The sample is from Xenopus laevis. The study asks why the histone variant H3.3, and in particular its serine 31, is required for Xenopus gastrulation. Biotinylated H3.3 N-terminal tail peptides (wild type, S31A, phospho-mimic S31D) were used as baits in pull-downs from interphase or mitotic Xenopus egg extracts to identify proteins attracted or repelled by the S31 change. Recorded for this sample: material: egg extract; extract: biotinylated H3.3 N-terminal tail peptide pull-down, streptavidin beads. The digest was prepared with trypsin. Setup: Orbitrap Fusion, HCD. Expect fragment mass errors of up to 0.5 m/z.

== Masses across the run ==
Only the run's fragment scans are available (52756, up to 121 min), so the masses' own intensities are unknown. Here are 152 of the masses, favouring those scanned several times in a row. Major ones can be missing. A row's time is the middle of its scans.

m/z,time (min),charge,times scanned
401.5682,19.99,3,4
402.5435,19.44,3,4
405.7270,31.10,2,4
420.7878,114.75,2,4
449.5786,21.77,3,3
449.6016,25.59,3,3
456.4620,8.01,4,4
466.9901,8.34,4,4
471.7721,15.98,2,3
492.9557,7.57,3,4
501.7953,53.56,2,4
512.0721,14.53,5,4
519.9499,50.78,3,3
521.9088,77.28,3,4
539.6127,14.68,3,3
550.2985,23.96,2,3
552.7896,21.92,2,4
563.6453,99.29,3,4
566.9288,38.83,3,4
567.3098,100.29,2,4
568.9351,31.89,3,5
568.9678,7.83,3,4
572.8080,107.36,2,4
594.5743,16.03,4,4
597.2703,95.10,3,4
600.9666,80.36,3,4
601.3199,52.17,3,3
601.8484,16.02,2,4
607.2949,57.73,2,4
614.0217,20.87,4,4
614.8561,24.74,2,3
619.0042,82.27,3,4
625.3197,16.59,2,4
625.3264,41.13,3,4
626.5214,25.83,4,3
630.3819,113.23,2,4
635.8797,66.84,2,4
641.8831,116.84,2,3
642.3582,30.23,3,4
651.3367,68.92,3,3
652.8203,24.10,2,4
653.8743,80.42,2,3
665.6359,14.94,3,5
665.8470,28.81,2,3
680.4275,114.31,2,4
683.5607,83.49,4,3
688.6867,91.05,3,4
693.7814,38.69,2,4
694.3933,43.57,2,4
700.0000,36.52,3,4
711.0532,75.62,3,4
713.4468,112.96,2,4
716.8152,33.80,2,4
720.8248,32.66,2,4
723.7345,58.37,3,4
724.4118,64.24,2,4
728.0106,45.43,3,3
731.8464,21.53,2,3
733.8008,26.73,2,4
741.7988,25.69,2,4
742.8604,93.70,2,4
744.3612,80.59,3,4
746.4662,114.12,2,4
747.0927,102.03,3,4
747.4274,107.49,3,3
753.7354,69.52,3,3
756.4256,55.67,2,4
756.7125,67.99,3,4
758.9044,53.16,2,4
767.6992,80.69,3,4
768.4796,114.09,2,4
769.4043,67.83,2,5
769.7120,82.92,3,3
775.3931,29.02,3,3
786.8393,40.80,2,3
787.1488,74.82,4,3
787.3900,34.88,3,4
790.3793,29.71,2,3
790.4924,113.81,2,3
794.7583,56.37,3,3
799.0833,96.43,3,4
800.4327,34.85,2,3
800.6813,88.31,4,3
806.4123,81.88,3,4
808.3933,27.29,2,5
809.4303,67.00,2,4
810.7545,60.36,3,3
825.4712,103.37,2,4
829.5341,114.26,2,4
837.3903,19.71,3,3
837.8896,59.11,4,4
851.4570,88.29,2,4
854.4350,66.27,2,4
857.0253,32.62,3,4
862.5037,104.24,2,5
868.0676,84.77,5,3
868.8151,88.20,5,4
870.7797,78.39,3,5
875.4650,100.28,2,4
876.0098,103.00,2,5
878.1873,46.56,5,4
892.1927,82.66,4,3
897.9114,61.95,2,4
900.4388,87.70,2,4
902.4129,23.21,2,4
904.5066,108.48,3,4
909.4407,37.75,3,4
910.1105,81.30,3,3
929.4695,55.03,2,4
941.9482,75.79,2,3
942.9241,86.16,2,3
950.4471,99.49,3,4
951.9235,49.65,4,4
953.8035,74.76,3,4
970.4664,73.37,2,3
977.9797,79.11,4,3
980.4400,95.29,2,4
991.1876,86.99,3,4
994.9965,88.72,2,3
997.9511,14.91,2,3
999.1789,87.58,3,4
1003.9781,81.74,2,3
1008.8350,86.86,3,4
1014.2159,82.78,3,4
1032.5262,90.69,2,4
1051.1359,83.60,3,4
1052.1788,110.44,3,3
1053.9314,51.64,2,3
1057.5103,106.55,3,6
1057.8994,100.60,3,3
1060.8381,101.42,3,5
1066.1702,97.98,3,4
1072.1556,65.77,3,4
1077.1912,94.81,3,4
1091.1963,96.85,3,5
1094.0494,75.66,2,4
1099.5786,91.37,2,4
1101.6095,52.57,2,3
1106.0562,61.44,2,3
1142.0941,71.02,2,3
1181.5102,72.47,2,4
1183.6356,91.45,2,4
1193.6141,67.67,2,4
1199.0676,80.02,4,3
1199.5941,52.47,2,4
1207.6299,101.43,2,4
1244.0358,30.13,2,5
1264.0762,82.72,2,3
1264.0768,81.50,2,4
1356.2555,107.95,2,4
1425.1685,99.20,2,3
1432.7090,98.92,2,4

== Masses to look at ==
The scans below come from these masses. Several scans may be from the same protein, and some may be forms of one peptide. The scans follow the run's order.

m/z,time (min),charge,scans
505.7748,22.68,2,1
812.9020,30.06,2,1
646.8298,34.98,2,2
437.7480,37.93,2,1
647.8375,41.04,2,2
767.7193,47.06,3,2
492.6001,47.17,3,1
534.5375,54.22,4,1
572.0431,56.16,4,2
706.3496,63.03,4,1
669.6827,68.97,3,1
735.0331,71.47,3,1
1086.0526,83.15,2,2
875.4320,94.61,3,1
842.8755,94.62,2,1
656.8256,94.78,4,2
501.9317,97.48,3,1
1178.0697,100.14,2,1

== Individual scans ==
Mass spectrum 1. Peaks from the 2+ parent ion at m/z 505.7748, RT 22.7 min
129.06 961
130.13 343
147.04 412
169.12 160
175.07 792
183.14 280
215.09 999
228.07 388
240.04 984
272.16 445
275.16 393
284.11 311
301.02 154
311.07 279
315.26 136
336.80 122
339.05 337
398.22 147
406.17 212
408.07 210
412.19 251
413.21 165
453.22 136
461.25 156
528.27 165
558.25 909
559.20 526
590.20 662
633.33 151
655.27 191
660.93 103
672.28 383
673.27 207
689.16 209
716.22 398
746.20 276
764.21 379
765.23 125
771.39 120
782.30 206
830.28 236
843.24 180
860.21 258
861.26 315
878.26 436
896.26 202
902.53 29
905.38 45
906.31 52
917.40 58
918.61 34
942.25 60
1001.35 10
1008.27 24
What each peak is: 147.04: y1 +K; 275.16: y2 +K; 461.25: y3 +W; 558.25: y4 +P; 672.28: y5 +N; 336.80: y5²⁺; 771.39: y6 +V; 240.04: b2 +(-17.03)-QQ; 339.05: b3 +V; 453.22: b4 +N; 129.06: y1-H2O; 655.27: y5-NH3; 311.07: a3; 673.27: y5 M+1
Matches:
  (-17.03)-QQVNPWKK	confident

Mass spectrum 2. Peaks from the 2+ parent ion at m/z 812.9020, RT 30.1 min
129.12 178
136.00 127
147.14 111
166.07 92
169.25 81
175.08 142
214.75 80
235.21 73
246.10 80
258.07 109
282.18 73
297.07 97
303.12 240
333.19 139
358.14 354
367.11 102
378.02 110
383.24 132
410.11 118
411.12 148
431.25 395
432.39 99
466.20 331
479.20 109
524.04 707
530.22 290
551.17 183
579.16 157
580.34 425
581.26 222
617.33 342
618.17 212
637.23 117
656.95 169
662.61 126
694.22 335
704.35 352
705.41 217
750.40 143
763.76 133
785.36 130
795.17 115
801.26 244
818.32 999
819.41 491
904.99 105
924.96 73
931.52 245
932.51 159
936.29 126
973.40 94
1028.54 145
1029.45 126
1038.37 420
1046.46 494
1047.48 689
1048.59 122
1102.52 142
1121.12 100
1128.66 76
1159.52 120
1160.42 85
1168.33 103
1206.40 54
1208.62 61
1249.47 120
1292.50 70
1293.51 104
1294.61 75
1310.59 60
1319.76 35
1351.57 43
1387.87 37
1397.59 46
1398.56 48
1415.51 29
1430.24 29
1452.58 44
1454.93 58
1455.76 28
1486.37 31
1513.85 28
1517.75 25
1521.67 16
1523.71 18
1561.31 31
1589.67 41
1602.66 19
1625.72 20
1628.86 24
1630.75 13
What each peak is: 175.08: y1 +R; 246.10: y2 +A; 303.12: y3 +G; 431.25: y4 +K; 530.22: y5 +V; 617.33: y6 +S; 704.35: y7 +S; 818.32: y8 +N; 931.52: y9 +I; 1046.46: y10 +D; 524.04: y10²⁺; 1159.52: y11 +L; 580.34: y11²⁺; 1310.59: y12 +C(+47.98); 258.07: b3 +VAS; 579.16: b6 +GC(+47.98)L; 694.22: b7 +D; 1028.54: y10-H2O; 1292.50: y12-H2O; 1293.51: y12-NH3; 297.07: b4-H2O; 551.17: a6; 1351.57: a14; 466.20: b5 or y9²⁺; 432.39: y4 M+1; 819.41: y8 M+1; 932.51: y9 M+1; 1160.42: y11 M+1
Matches:
  VASGC(+47.98)LDINSSVKGAR	fairly confident

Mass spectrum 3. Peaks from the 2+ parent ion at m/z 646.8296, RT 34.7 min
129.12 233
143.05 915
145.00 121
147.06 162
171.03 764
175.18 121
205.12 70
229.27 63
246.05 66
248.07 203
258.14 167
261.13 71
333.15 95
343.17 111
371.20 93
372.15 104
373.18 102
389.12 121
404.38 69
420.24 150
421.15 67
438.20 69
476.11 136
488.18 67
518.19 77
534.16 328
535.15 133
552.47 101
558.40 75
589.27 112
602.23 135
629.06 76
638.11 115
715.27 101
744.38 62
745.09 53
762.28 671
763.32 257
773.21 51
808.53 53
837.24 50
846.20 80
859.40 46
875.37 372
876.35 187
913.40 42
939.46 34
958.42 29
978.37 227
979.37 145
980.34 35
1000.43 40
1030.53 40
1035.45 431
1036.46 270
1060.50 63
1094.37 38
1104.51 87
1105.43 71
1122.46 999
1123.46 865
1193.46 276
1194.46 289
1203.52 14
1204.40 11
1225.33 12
What each peak is: 147.06: y1 +K; 246.05: y2 +V; 333.15: y3 +S; 420.24: y4 +S; 534.16: y5 +N; 762.28: y7 +DI; 875.37: y8 +L; 438.20: y8²⁺; 978.37: y9 +C; 1035.45: y10 +G; 518.19: y10²⁺; 1122.46: y11 +S; 1193.46: y12 +A; 171.03: b2 +VA; 258.14: b3 +S; 744.38: y7-H2O; 1104.51: y11-H2O; 143.05: a2; 535.15: y5 M+1; 763.32: y7 M+1; 876.35: y8 M+1; 979.37: y9 M+1; 1036.46: y10 M+1; 1123.46: y11 M+1
Matches:
  VASGCLDINSSVK	confident

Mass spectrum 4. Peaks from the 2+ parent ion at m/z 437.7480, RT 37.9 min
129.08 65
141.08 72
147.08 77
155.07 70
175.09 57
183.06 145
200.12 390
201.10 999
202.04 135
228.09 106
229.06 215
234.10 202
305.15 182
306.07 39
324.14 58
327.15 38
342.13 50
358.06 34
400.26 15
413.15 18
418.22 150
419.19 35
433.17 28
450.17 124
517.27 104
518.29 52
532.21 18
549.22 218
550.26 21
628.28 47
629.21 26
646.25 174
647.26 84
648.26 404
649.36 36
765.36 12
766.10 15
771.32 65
What each peak is: 147.08: y1 +K; 234.10: y2 +S; 305.15: y3 +A; 418.22: y4 +L; 517.27: y5 +V; 646.25: y6 +E; 229.06: b2 +DL; 358.06: b3 +E; 129.08: y1-H2O; 400.26: y4-H2O; 628.28: y6-H2O; 201.10: a2; 419.19: y4 M+1; 647.26: y6 M+1
Matches:
  DLEVLASK	confident

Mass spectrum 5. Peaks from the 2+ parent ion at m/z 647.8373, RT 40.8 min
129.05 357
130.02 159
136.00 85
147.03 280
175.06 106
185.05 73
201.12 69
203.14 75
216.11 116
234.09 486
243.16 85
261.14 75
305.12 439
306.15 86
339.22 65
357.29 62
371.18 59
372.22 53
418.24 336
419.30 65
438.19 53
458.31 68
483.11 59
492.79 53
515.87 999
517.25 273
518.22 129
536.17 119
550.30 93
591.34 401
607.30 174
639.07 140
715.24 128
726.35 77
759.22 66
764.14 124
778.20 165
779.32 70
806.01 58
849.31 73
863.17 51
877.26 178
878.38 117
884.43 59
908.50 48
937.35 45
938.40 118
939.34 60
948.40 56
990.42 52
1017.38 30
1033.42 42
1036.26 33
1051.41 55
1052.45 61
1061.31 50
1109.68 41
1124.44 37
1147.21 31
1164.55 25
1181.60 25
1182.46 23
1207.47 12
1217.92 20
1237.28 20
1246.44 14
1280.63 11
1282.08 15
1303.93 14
Against scan 4, this peptide measures about 420.18 Da heavier. The peaks in common include that scan's y1, y2, y3, y4 and y5. Shifted by that mass: scan 4's b3 to 778.20 (b6 here).
What each peak is: 147.03: y1 +K; 234.09: y2 +S; 305.12: y3 +A; 418.24: y4 +L; 517.25: y5 +V; 515.87: y9²⁺; 1181.60: y10 +C(+47.98); 591.34: y10²⁺; 536.17: b4; 778.20: b6 +LE; 877.26: b7 +V; 990.42: b8 +L; 129.05: y1-H2O; 216.11: y2-H2O; 371.18: y7-H2O²⁺; 1164.55: y10-NH3; 849.31: a7; 639.07: precursor-H2O²⁺; 419.30: y4 M+1; 779.32: b6 M+1; 878.38: b7 M+1; 1182.46: y10 M+1
Matches:
  IC(+47.98)RDLEVLASK	fairly confident

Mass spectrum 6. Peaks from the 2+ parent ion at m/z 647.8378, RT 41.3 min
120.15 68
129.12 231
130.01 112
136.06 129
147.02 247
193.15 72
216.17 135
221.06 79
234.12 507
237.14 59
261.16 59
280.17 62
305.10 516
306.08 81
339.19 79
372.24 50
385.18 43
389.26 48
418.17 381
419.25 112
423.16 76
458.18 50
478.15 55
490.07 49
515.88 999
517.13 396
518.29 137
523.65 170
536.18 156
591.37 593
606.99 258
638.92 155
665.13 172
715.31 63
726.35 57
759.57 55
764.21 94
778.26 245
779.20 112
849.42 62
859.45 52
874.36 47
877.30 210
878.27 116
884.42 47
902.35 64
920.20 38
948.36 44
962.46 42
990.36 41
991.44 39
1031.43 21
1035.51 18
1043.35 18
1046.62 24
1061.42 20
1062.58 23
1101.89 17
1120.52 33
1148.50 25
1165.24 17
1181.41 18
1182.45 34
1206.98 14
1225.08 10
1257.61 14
Same precursor as scan 5. Shared peaks include scan 5's b7, b8, y1, y2, y3, y4, y9²⁺ and y10²⁺.
What each peak is: 147.02: y1 +K; 234.12: y2 +S; 305.10: y3 +A; 418.17: y4 +L; 874.36: y8; 515.88: y9²⁺ +R; 591.37: y10²⁺ +C(+47.98); 536.18: b4; 778.26: b6 +LE; 877.30: b7 +V; 990.36: b8 +L; 1061.42: b9 +A; 1148.50: b10 +S; 129.12: y1-H2O; 859.45: b7-H2O; 1043.35: b9-H2O; 237.14: a2; 849.42: a7; 962.46: a8; 1120.52: a10; 638.92: precursor-H2O²⁺; 419.25: y4 M+1; 779.20: b6 M+1; 878.27: b7 M+1
Matches:
  IC(+47.98)RDLEVLASK	fairly confident

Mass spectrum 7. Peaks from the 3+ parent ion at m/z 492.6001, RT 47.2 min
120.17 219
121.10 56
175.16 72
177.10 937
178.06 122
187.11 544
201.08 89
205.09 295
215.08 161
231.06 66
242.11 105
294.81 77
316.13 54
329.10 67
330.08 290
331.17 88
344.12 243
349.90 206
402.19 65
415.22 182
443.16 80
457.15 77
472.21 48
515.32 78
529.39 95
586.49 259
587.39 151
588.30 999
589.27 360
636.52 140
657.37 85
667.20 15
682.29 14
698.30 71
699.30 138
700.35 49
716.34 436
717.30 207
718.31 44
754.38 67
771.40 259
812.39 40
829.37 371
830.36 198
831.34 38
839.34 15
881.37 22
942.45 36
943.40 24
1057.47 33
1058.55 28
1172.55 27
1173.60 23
What each peak is: 175.16: y1 +R; 588.30: y5; 294.81: y5²⁺; 716.34: y6 +Q; 829.37: y7 +I; 415.22: y7²⁺; 942.45: y8 +I; 472.21: y8²⁺; 1057.47: y9 +D; 529.39: y9²⁺; 1172.55: y10 +D; 636.52: y11²⁺ +V; 205.09: b2 +GF; 698.30: y6-H2O; 699.30: y6-NH3; 349.90: y6-H2O²⁺; 812.39: y7-NH3; 187.11: b2-H2O; 177.10: a2; 120.17: imm(F); 589.27: y5 M+1; 700.35: y6-NH3 M+1; 717.30: y6 M+1; 830.36: y7 M+1; 943.40: y8 M+1; 1058.55: y9 M+1; 1173.60: y10 M+1
Matches:
  GFVDDIIQPSKTR	confident

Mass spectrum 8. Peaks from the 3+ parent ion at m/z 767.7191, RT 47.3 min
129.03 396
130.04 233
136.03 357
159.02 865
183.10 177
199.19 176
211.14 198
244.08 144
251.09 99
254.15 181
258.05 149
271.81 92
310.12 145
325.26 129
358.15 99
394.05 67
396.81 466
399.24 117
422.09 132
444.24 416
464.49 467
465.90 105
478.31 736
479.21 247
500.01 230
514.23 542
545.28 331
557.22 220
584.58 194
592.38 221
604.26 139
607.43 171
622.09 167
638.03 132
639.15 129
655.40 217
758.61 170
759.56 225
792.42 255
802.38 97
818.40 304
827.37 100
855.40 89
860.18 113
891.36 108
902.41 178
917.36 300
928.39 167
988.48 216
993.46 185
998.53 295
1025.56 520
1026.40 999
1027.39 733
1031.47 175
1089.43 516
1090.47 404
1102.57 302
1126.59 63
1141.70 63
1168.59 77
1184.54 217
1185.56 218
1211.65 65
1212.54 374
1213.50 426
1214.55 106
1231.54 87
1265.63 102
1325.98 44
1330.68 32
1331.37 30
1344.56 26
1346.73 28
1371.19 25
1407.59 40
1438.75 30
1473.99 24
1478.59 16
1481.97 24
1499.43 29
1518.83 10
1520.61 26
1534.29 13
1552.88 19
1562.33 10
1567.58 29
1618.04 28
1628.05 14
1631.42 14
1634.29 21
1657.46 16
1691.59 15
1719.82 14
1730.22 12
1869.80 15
What each peak is: 422.09: y4; 592.38: y6 +AV; 891.36: y9 +AEV; 1089.43: y11 +PT; 545.28: y11²⁺; 638.03: y12²⁺ +W; 1346.73: y13 +A; 251.09: b2 +HL; 792.42: b7; 396.81: b7²⁺; 478.31: b8²⁺ +Y; 514.23: b9²⁺ +A; 1212.54: b10 +W; 655.40: b11²⁺ +P; 855.40: b15²⁺; 129.03: y1-H2O; 258.05: y3-NH3; 802.38: y8-H2O; 998.53: a9; 1026.40: b9 or y19²⁺; 136.03: imm(Y); 159.02: imm(W); 1090.47: y11 M+1
Matches:
  HLRGDVNYAWPTAEVAVM(+15.99)GAK	confident

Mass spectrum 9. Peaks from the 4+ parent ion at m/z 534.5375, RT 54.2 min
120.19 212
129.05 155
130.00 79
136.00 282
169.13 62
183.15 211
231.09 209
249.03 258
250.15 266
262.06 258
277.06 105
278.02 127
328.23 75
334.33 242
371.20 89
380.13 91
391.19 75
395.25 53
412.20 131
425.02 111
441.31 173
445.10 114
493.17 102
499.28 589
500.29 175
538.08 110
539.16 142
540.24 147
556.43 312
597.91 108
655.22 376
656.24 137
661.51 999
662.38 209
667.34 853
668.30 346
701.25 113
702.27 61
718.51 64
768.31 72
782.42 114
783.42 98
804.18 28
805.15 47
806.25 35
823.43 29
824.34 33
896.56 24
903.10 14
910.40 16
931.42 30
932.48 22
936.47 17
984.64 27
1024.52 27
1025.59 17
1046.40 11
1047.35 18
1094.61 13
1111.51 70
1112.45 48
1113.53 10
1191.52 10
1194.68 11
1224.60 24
What each peak is: nothing assigned
Matches: no reliable match

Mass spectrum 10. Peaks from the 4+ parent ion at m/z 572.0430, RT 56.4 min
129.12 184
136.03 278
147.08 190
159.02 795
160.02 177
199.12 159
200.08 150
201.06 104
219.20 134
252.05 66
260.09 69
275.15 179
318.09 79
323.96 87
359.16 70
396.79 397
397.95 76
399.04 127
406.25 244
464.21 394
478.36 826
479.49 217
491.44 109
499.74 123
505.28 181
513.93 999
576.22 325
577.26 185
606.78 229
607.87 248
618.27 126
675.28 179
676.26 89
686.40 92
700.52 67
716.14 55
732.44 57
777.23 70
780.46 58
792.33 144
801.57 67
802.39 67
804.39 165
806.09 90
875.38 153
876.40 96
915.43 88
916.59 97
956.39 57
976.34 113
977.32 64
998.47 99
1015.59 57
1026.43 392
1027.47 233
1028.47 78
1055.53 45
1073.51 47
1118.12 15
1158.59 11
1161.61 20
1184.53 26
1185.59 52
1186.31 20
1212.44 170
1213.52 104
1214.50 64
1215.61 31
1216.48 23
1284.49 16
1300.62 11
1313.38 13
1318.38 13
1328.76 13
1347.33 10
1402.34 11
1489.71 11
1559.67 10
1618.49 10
Against scan 8, the neutral mass is about 15.99 Da lighter. Shared peaks include scan 8's b7, b7²⁺, b8²⁺, b9²⁺ and b10. Shifted by that mass: scan 8's y4 to 406.25, y6 to 576.22, y9 to 875.38, y11 to 1073.51.
What each peak is: 147.08: y1 +K; 275.15: y3 +GA; 406.25: y4 +M; 505.28: y5 +V; 576.22: y6 +A; 675.28: y7 +V; 804.39: y8 +E; 875.38: y9 +A; 976.34: y10 +T; 1073.51: y11 +P; 464.21: b4; 792.33: b7 +DVN; 396.79: b7²⁺; 478.36: b8²⁺ +Y; 1026.43: b9 +A; 513.93: b9²⁺; 1212.44: b10 +W; 606.78: b10²⁺; 806.09: b14²⁺; 1055.53: y11-H2O; 732.44: b13-H2O²⁺; 998.47: a9; 129.12: y1-H2O or y3-H2O²⁺; 136.03: imm(Y); 159.02: imm(W); 676.26: y7 M+1; 876.40: y9 M+1; 977.32: y10 M+1; 1027.47: b9 M+1; 1213.52: b10 M+1
Matches:
  HLRGDVNYAWPTAEVAVMGAK	confident

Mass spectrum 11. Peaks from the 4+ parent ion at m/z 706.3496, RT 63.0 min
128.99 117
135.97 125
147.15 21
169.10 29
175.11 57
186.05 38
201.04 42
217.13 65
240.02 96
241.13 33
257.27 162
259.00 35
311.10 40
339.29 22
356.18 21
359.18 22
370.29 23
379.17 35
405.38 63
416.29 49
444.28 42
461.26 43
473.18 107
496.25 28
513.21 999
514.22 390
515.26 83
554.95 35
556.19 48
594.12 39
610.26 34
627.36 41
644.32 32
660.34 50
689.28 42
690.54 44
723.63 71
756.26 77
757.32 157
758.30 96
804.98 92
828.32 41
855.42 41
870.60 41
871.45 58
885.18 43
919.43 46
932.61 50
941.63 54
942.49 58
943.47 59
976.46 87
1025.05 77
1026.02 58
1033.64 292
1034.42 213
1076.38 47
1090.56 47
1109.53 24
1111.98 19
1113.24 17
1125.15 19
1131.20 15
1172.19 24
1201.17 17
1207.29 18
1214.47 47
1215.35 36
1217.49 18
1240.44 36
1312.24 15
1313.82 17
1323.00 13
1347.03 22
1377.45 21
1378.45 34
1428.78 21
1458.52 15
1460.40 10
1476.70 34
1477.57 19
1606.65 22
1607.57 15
What each peak is: 175.11: y1 +R; 416.29: y4 +AAV; 513.21: y5 +P; 257.27: y5²⁺; 660.34: y6 +F; 757.32: y7 +P; 871.45: y8 +N; 942.49: y9 +A; 804.98: y14²⁺; 186.05: b2 +GK; 556.19: b5 +QNQ; 627.36: b6 +A; 756.26: b7 +E; 1214.47: b11; 1377.45: b12 +Y; 1476.70: b13 +V; 976.46: b17²⁺; 1033.64: b18²⁺ +N; 496.25: y5-NH3; 169.10: b2-NH3; 610.26: b6-NH3; 135.97: imm(Y); 514.22: y5 M+1; 758.30: y7 M+1; 1215.35: b11 M+1; 1477.57: b13 M+1
Matches:
  GKQNQAEAEEEYVEKFANPFPAAVR	confident

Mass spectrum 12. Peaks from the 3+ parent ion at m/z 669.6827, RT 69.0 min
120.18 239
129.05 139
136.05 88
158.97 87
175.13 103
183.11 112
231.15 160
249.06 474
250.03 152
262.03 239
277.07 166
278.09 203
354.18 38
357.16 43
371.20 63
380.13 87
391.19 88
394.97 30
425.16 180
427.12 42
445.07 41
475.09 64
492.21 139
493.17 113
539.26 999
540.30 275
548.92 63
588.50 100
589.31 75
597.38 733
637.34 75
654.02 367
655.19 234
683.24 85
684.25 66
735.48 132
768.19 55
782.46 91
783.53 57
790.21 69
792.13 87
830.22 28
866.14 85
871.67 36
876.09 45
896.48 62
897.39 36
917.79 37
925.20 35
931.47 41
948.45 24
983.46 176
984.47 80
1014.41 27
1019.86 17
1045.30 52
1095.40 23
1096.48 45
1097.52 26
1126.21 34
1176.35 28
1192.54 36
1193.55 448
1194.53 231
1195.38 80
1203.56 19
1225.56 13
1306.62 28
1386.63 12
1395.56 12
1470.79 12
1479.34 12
What each peak is: nothing assigned
Matches: no reliable match

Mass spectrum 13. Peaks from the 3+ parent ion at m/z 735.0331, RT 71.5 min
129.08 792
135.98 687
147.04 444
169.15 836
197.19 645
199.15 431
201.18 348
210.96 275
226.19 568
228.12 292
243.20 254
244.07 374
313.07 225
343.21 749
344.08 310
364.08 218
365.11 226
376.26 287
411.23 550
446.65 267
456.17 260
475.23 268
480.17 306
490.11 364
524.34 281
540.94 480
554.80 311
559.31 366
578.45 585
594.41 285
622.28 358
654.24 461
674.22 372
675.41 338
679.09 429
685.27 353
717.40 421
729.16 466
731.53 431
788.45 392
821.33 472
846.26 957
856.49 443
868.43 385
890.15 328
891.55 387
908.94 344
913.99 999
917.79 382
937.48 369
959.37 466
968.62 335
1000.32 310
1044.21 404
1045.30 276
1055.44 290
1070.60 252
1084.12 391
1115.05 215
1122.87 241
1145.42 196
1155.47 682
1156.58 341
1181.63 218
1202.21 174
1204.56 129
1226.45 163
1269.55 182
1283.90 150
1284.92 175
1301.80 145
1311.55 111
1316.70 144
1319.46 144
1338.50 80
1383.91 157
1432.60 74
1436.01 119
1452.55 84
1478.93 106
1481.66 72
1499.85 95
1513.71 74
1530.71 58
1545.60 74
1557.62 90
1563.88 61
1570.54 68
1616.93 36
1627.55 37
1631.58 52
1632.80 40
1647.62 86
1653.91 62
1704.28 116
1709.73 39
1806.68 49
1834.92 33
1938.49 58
What each peak is: 846.26: y9; 959.37: y10 +I; 1155.47: y12 +PV; 578.45: y12²⁺; 1226.45: y13 +A; 376.26: b3 +IM(+15.99)D; 674.22: b6 +QAV; 1145.42: b11; 679.09: b13²⁺ +VI; 228.12: y2-H2O; 821.33: b7 or b16²⁺; 729.16: precursor-H2O³⁺; 1156.58: y12 M+1
Matches:
  IM(+15.99)DQAVM(+15.99)VGAPVIGLNDSGGAR	fairly confident

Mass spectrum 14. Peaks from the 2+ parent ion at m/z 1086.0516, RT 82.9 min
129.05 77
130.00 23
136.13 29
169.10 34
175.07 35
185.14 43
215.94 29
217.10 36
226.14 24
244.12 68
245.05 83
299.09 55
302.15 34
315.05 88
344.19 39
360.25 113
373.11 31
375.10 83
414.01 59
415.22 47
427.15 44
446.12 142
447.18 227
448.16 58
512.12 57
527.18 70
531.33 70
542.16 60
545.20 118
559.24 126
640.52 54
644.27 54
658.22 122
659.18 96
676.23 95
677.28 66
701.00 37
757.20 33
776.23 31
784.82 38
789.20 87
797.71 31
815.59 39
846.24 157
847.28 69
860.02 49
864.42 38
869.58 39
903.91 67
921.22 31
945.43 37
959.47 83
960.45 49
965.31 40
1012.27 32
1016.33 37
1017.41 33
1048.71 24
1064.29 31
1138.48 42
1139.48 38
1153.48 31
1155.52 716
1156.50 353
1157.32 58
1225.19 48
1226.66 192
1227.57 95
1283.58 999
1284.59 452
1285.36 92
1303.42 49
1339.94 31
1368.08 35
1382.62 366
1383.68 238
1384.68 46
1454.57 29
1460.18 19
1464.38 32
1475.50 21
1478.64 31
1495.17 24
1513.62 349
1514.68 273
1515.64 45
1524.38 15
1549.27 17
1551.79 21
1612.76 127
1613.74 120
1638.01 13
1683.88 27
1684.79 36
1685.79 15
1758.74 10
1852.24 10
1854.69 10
Relative to scan 13, the neutral mass is about 31.99 Da lighter. Shared peaks include scan 13's y9, y10, y12 and y13.
What each peak is: 175.07: y1 +R; 447.18: y5; 676.23: y7 +ND; 846.24: y9 +GL; 959.47: y10 +I; 1155.52: y12 +PV; 1226.66: y13 +A; 1283.58: y14 +G; 1382.62: y15 +V; 1513.62: y16 +M; 1612.76: y17 +V; 1683.88: y18 +A; 245.05: b2 +IM; 559.24: b5 +DQA; 658.22: b6 +V; 945.43: b9 +MVG; 1016.33: b10 +A; 545.20: y6-NH3; 1138.48: y12-NH3; 542.16: b5-NH3; 1478.64: b15-NH3; 217.10: a2; 360.25: y4 or b3; 789.20: b7 or y8; 448.16: y5 M+1; 847.28: y9 M+1; 960.45: y10 M+1; 1139.48: y12-NH3 M+1; 1156.50: y12 M+1; 1227.57: y13 M+1; 1284.59: y14 M+1; 1383.68: y15 M+1; 1514.68: y16 M+1; 1613.74: y17 M+1
Matches:
  IMDQAVMVGAPVIGLNDSGGAR	confident

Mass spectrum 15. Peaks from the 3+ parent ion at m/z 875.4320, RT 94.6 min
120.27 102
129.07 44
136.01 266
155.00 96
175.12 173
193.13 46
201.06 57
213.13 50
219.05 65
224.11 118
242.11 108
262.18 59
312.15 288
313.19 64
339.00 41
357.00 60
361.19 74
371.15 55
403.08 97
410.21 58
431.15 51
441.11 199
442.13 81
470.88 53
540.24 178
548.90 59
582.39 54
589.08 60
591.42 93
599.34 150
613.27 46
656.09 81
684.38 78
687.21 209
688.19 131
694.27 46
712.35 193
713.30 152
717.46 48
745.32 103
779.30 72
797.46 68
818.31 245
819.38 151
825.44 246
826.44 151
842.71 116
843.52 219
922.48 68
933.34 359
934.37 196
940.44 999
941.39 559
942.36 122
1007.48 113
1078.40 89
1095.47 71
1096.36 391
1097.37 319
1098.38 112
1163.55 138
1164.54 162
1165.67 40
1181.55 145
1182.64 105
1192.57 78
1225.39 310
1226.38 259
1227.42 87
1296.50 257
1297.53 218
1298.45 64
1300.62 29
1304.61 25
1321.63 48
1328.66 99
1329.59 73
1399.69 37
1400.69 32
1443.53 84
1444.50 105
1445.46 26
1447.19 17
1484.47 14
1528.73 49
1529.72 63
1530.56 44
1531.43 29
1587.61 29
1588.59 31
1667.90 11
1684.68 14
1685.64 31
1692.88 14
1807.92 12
What each peak is: 175.12: y1 +R; 312.15: y2 +H; 441.11: y3 +E; 540.24: y4 +V; 687.21: y5 +F; 818.31: y6 +M; 933.34: y7 +D; 1096.36: y8 +Y; 548.90: y8²⁺; 1225.39: y9 +E; 613.27: y9²⁺; 1296.50: y10 +A; 1443.53: y11 +F; 1587.61: y13 +GS; 1684.68: y14 +P; 842.71: y14²⁺; 599.34: b5; 712.35: b6 +L; 825.44: b7 +L; 940.44: b8 +D; 470.88: b8²⁺; 1181.55: b11 +PGS; 591.42: b11²⁺; 1328.66: b12 +F; 1399.69: b13 +A; 1528.73: b14 +E; 1078.40: y8-H2O; 694.27: b6-H2O; 922.48: b8-H2O; 1163.55: b11-H2O; 1164.54: b11-NH3; 371.15: a3; 684.38: a6; 797.46: a7; 136.01: imm(Y); 442.13: y3 M+1; 819.38: y6 M+1; 826.44: b7 M+1; 934.37: y7 M+1; 941.39: b8 M+1; 1097.37: y8 M+1; 1165.67: b11-NH3 M+1; 1182.64: b11 M+1; 1226.38: y9 M+1; 1297.53: y10 M+1; 1329.59: b12 M+1; 1400.69: b13 M+1; 1588.59: y13 M+1
Matches:
  ERISLLLDPGSFAEYDMFVEHR	confident

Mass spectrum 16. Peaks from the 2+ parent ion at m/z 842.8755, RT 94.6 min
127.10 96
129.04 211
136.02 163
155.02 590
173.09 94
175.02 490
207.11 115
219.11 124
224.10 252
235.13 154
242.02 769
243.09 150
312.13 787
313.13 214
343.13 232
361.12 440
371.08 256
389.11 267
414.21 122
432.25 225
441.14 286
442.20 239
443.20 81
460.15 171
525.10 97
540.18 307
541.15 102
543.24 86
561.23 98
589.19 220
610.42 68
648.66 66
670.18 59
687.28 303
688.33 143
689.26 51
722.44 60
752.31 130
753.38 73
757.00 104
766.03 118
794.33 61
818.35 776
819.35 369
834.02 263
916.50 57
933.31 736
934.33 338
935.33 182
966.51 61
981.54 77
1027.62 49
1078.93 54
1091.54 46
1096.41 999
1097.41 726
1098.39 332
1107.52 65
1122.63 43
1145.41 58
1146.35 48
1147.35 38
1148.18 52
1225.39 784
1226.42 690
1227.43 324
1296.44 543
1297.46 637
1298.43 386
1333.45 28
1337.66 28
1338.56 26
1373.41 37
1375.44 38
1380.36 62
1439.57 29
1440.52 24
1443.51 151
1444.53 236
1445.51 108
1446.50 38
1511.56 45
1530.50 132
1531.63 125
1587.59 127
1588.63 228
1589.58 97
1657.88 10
Relative to scan 15, this peptide measures about 939.54 Da lighter. The peaks in common include that scan's y5, y6, y7, y8, y9, y10, y11 and y13. Moved by the same mass: scan 15's b11 to 242.02 (b3 here), b12 to 389.11 (b4 here), b13 to 460.15 (b5 here), b14 to 589.19 (b6 here).
What each peak is: 175.02: y1 +R; 312.13: y2 +H; 441.14: y3 +E; 540.18: y4 +V; 687.28: y5 +F; 818.35: y6 +M; 933.31: y7 +D; 1096.41: y8 +Y; 1225.39: y9 +E; 1296.44: y10 +A; 648.66: y10²⁺; 1443.51: y11 +F; 722.44: y11²⁺; 1530.50: y12 +S; 766.03: y12²⁺; 1587.59: y13 +G; 794.33: y13²⁺; 155.02: b2 +PG; 242.02: b3 +S; 389.11: b4 +F; 460.15: b5 +A; 589.19: b6 +E; 752.31: b7 +Y; 1145.41: b10 +DMF; 1373.41: b12 +VE; 670.18: y5-NH3; 757.00: y12-H2O²⁺; 224.10: b3-H2O; 371.08: b4-H2O; 127.10: a2; 361.12: a4; 432.25: a5; 561.23: a6; 834.02: precursor-H2O²⁺; 136.02: imm(Y); 541.15: y4 M+1; 688.33: y5 M+1; 753.38: b7 M+1; 819.35: y6 M+1; 934.33: y7 M+1; 1097.41: y8 M+1; 1146.35: b10 M+1; 1226.42: y9 M+1; 1531.63: y12 M+1
Matches:
  PGSFAEYDMFVEHR	confident

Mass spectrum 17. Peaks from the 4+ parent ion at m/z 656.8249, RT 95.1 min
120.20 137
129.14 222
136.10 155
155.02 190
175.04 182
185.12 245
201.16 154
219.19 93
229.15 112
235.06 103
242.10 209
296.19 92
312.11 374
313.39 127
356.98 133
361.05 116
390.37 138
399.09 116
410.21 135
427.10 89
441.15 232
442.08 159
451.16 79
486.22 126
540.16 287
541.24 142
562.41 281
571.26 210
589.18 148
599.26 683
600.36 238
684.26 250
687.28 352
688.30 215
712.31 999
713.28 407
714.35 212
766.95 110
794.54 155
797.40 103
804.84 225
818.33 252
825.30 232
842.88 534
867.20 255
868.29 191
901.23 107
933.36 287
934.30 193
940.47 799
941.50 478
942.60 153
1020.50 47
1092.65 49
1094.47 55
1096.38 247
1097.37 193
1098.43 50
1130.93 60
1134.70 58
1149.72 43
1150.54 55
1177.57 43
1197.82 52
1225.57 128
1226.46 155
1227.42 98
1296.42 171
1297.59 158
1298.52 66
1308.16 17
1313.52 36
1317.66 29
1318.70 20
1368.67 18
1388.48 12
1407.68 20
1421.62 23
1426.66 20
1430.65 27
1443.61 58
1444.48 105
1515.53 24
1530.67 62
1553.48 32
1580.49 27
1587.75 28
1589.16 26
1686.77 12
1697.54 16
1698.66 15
Same neutral mass as scan 15, at another charge and at about the same time. Shared peaks include that scan's y5, y6, y7, y8, y10, y11, y13 and y14²⁺.
What each peak is: 175.04: y1 +R; 312.11: y2 +H; 441.15: y3 +E; 540.16: y4 +V; 687.28: y5 +F; 818.33: y6 +M; 933.36: y7 +D; 1096.38: y8 +Y; 1296.42: y10 +AE; 1443.61: y11 +F; 1530.67: y12 +S; 1587.75: y13 +G; 794.54: y13²⁺; 842.88: y14²⁺ +P; 562.41: y14³⁺; 399.09: b3 +ERI; 486.22: b4 +S; 599.26: b5 +L; 712.31: b6 +L; 356.98: b6²⁺; 825.30: b7 +L; 940.47: b8 +D; 1094.47: b10 +PG; 1092.65: b19²⁺; 1020.50: b9-NH3; 571.26: a5; 1225.57: b21²⁺ or y9; 136.10: imm(Y); 600.36: b5 M+1; 713.28: b6 M+1; 934.30: y7 M+1; 941.50: b8 M+1; 1097.37: y8 M+1; 1297.59: y10 M+1
Matches:
  ERISLLLDPGSFAEYDMFVEHR	fairly confident

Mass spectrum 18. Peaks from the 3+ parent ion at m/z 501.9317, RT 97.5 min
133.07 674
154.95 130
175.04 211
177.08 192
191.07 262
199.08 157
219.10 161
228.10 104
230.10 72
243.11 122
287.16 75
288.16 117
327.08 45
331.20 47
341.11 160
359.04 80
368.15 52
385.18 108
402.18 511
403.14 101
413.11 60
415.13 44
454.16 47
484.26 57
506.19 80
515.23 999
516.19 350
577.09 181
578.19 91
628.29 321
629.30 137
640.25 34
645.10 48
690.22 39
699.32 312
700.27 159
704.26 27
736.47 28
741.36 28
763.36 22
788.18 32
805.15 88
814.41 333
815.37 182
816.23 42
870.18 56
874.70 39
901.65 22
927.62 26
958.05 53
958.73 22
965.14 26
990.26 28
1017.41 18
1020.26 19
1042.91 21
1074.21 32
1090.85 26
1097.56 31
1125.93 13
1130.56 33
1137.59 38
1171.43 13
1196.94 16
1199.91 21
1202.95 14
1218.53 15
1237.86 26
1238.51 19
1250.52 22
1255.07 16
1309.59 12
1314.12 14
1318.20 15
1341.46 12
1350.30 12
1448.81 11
What each peak is: 175.04: y1 +R; 288.16: y2 +L; 402.18: y3 +N; 515.23: y4 +L; 628.29: y5 +L; 699.32: y6 +A; 814.41: y7 +D; 927.62: y8 +I; 219.10: b2 +AF; 577.09: b5 +END; 690.22: b6 +I; 805.15: b7 +D; 385.18: y3-NH3; 788.18: b7-NH3; 191.07: a2; 516.19: y4 M+1; 578.19: b5 M+1; 629.30: y5 M+1; 700.27: y6 M+1; 815.37: y7 M+1
Matches:
  AFENDIDALLNLR	confident

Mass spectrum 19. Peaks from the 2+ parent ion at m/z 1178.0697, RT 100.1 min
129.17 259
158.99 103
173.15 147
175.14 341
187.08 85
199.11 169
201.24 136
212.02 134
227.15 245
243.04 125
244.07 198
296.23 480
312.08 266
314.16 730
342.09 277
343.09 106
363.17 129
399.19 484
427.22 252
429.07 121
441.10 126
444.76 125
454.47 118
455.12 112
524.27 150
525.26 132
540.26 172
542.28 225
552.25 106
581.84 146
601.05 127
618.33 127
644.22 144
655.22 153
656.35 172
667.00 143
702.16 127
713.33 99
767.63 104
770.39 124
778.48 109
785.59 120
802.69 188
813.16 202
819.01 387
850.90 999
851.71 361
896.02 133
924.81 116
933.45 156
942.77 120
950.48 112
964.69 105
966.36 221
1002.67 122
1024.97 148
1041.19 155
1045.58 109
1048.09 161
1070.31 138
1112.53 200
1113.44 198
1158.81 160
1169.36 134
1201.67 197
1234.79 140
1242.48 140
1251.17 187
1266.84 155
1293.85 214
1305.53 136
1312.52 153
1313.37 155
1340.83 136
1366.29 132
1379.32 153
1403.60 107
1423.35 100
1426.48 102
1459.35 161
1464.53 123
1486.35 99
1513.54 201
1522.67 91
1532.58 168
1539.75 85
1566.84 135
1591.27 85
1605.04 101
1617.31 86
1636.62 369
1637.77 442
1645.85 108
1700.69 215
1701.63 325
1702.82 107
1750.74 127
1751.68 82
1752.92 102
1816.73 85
Against scan 17, the neutral mass is about 269.15 Da lighter. Recurring here: that scan's y1, y2 and y3.
What each peak is: 175.14: y1 +R; 312.08: y2 +H; 441.10: y3 +E; 1112.53: y8; 1312.52: y10 +AE; 1700.69: y14; 850.90: y14²⁺; 314.16: b3 +ISL; 427.22: b4 +L; 655.22: b6 +LD; 296.23: b3-H2O; 173.15: a2; 399.19: a4; 540.26: y4 or b5; 1313.37: y10 M+1
Matches:
  ISLLLDPGSFAEYDM(+15.99)FVEHR	confident

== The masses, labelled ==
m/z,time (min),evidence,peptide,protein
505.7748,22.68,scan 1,(-17.03)-QQVNPWKK,pccb.L
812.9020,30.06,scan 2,VASGC(+47.98)LDINSSVKGAR,pccb.L
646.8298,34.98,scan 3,VASGCLDINSSVK,pccb.L
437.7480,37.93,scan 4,DLEVLASK,pccb.L
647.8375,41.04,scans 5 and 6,IC(+47.98)RDLEVLASK,pccb.L
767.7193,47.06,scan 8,HLRGDVNYAWPTAEVAVM(+15.99)GAK,pccb.L
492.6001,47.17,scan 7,GFVDDIIQPSKTR,pccb.L
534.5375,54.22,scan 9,unknown,-
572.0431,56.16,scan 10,HLRGDVNYAWPTAEVAVMGAK,pccb.L
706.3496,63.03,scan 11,GKQNQAEAEEEYVEKFANPFPAAVR,pccb.L
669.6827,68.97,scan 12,unknown,-
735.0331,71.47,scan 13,IM(+15.99)DQAVM(+15.99)VGAPVIGLNDSGGAR,pccb.L
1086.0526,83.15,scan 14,IMDQAVMVGAPVIGLNDSGGAR,pccb.L
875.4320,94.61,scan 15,ERISLLLDPGSFAEYDMFVEHR,pccb.L
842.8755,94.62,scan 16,PGSFAEYDMFVEHR,pccb.L
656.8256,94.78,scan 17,ERISLLLDPGSFAEYDMFVEHR,pccb.L
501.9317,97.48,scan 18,AFENDIDALLNLR,pccb.L
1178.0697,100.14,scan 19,ISLLLDPGSFAEYDM(+15.99)FVEHR,pccb.L

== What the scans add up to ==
- Scans 1, 2, 3, 4, 5, 6, 7, 8, 10, 11, 13, 14, 15, 16, 17, 18 and 19: 13 peptides of Propionyl-CoA carboxylase beta chain, mitochondrial (pccb.L, Q6P7H8). These scans cover residues 70-91, 146-167, 262-274, 363-378, 448-468, 477-514 and 517-535 of its 541 residues.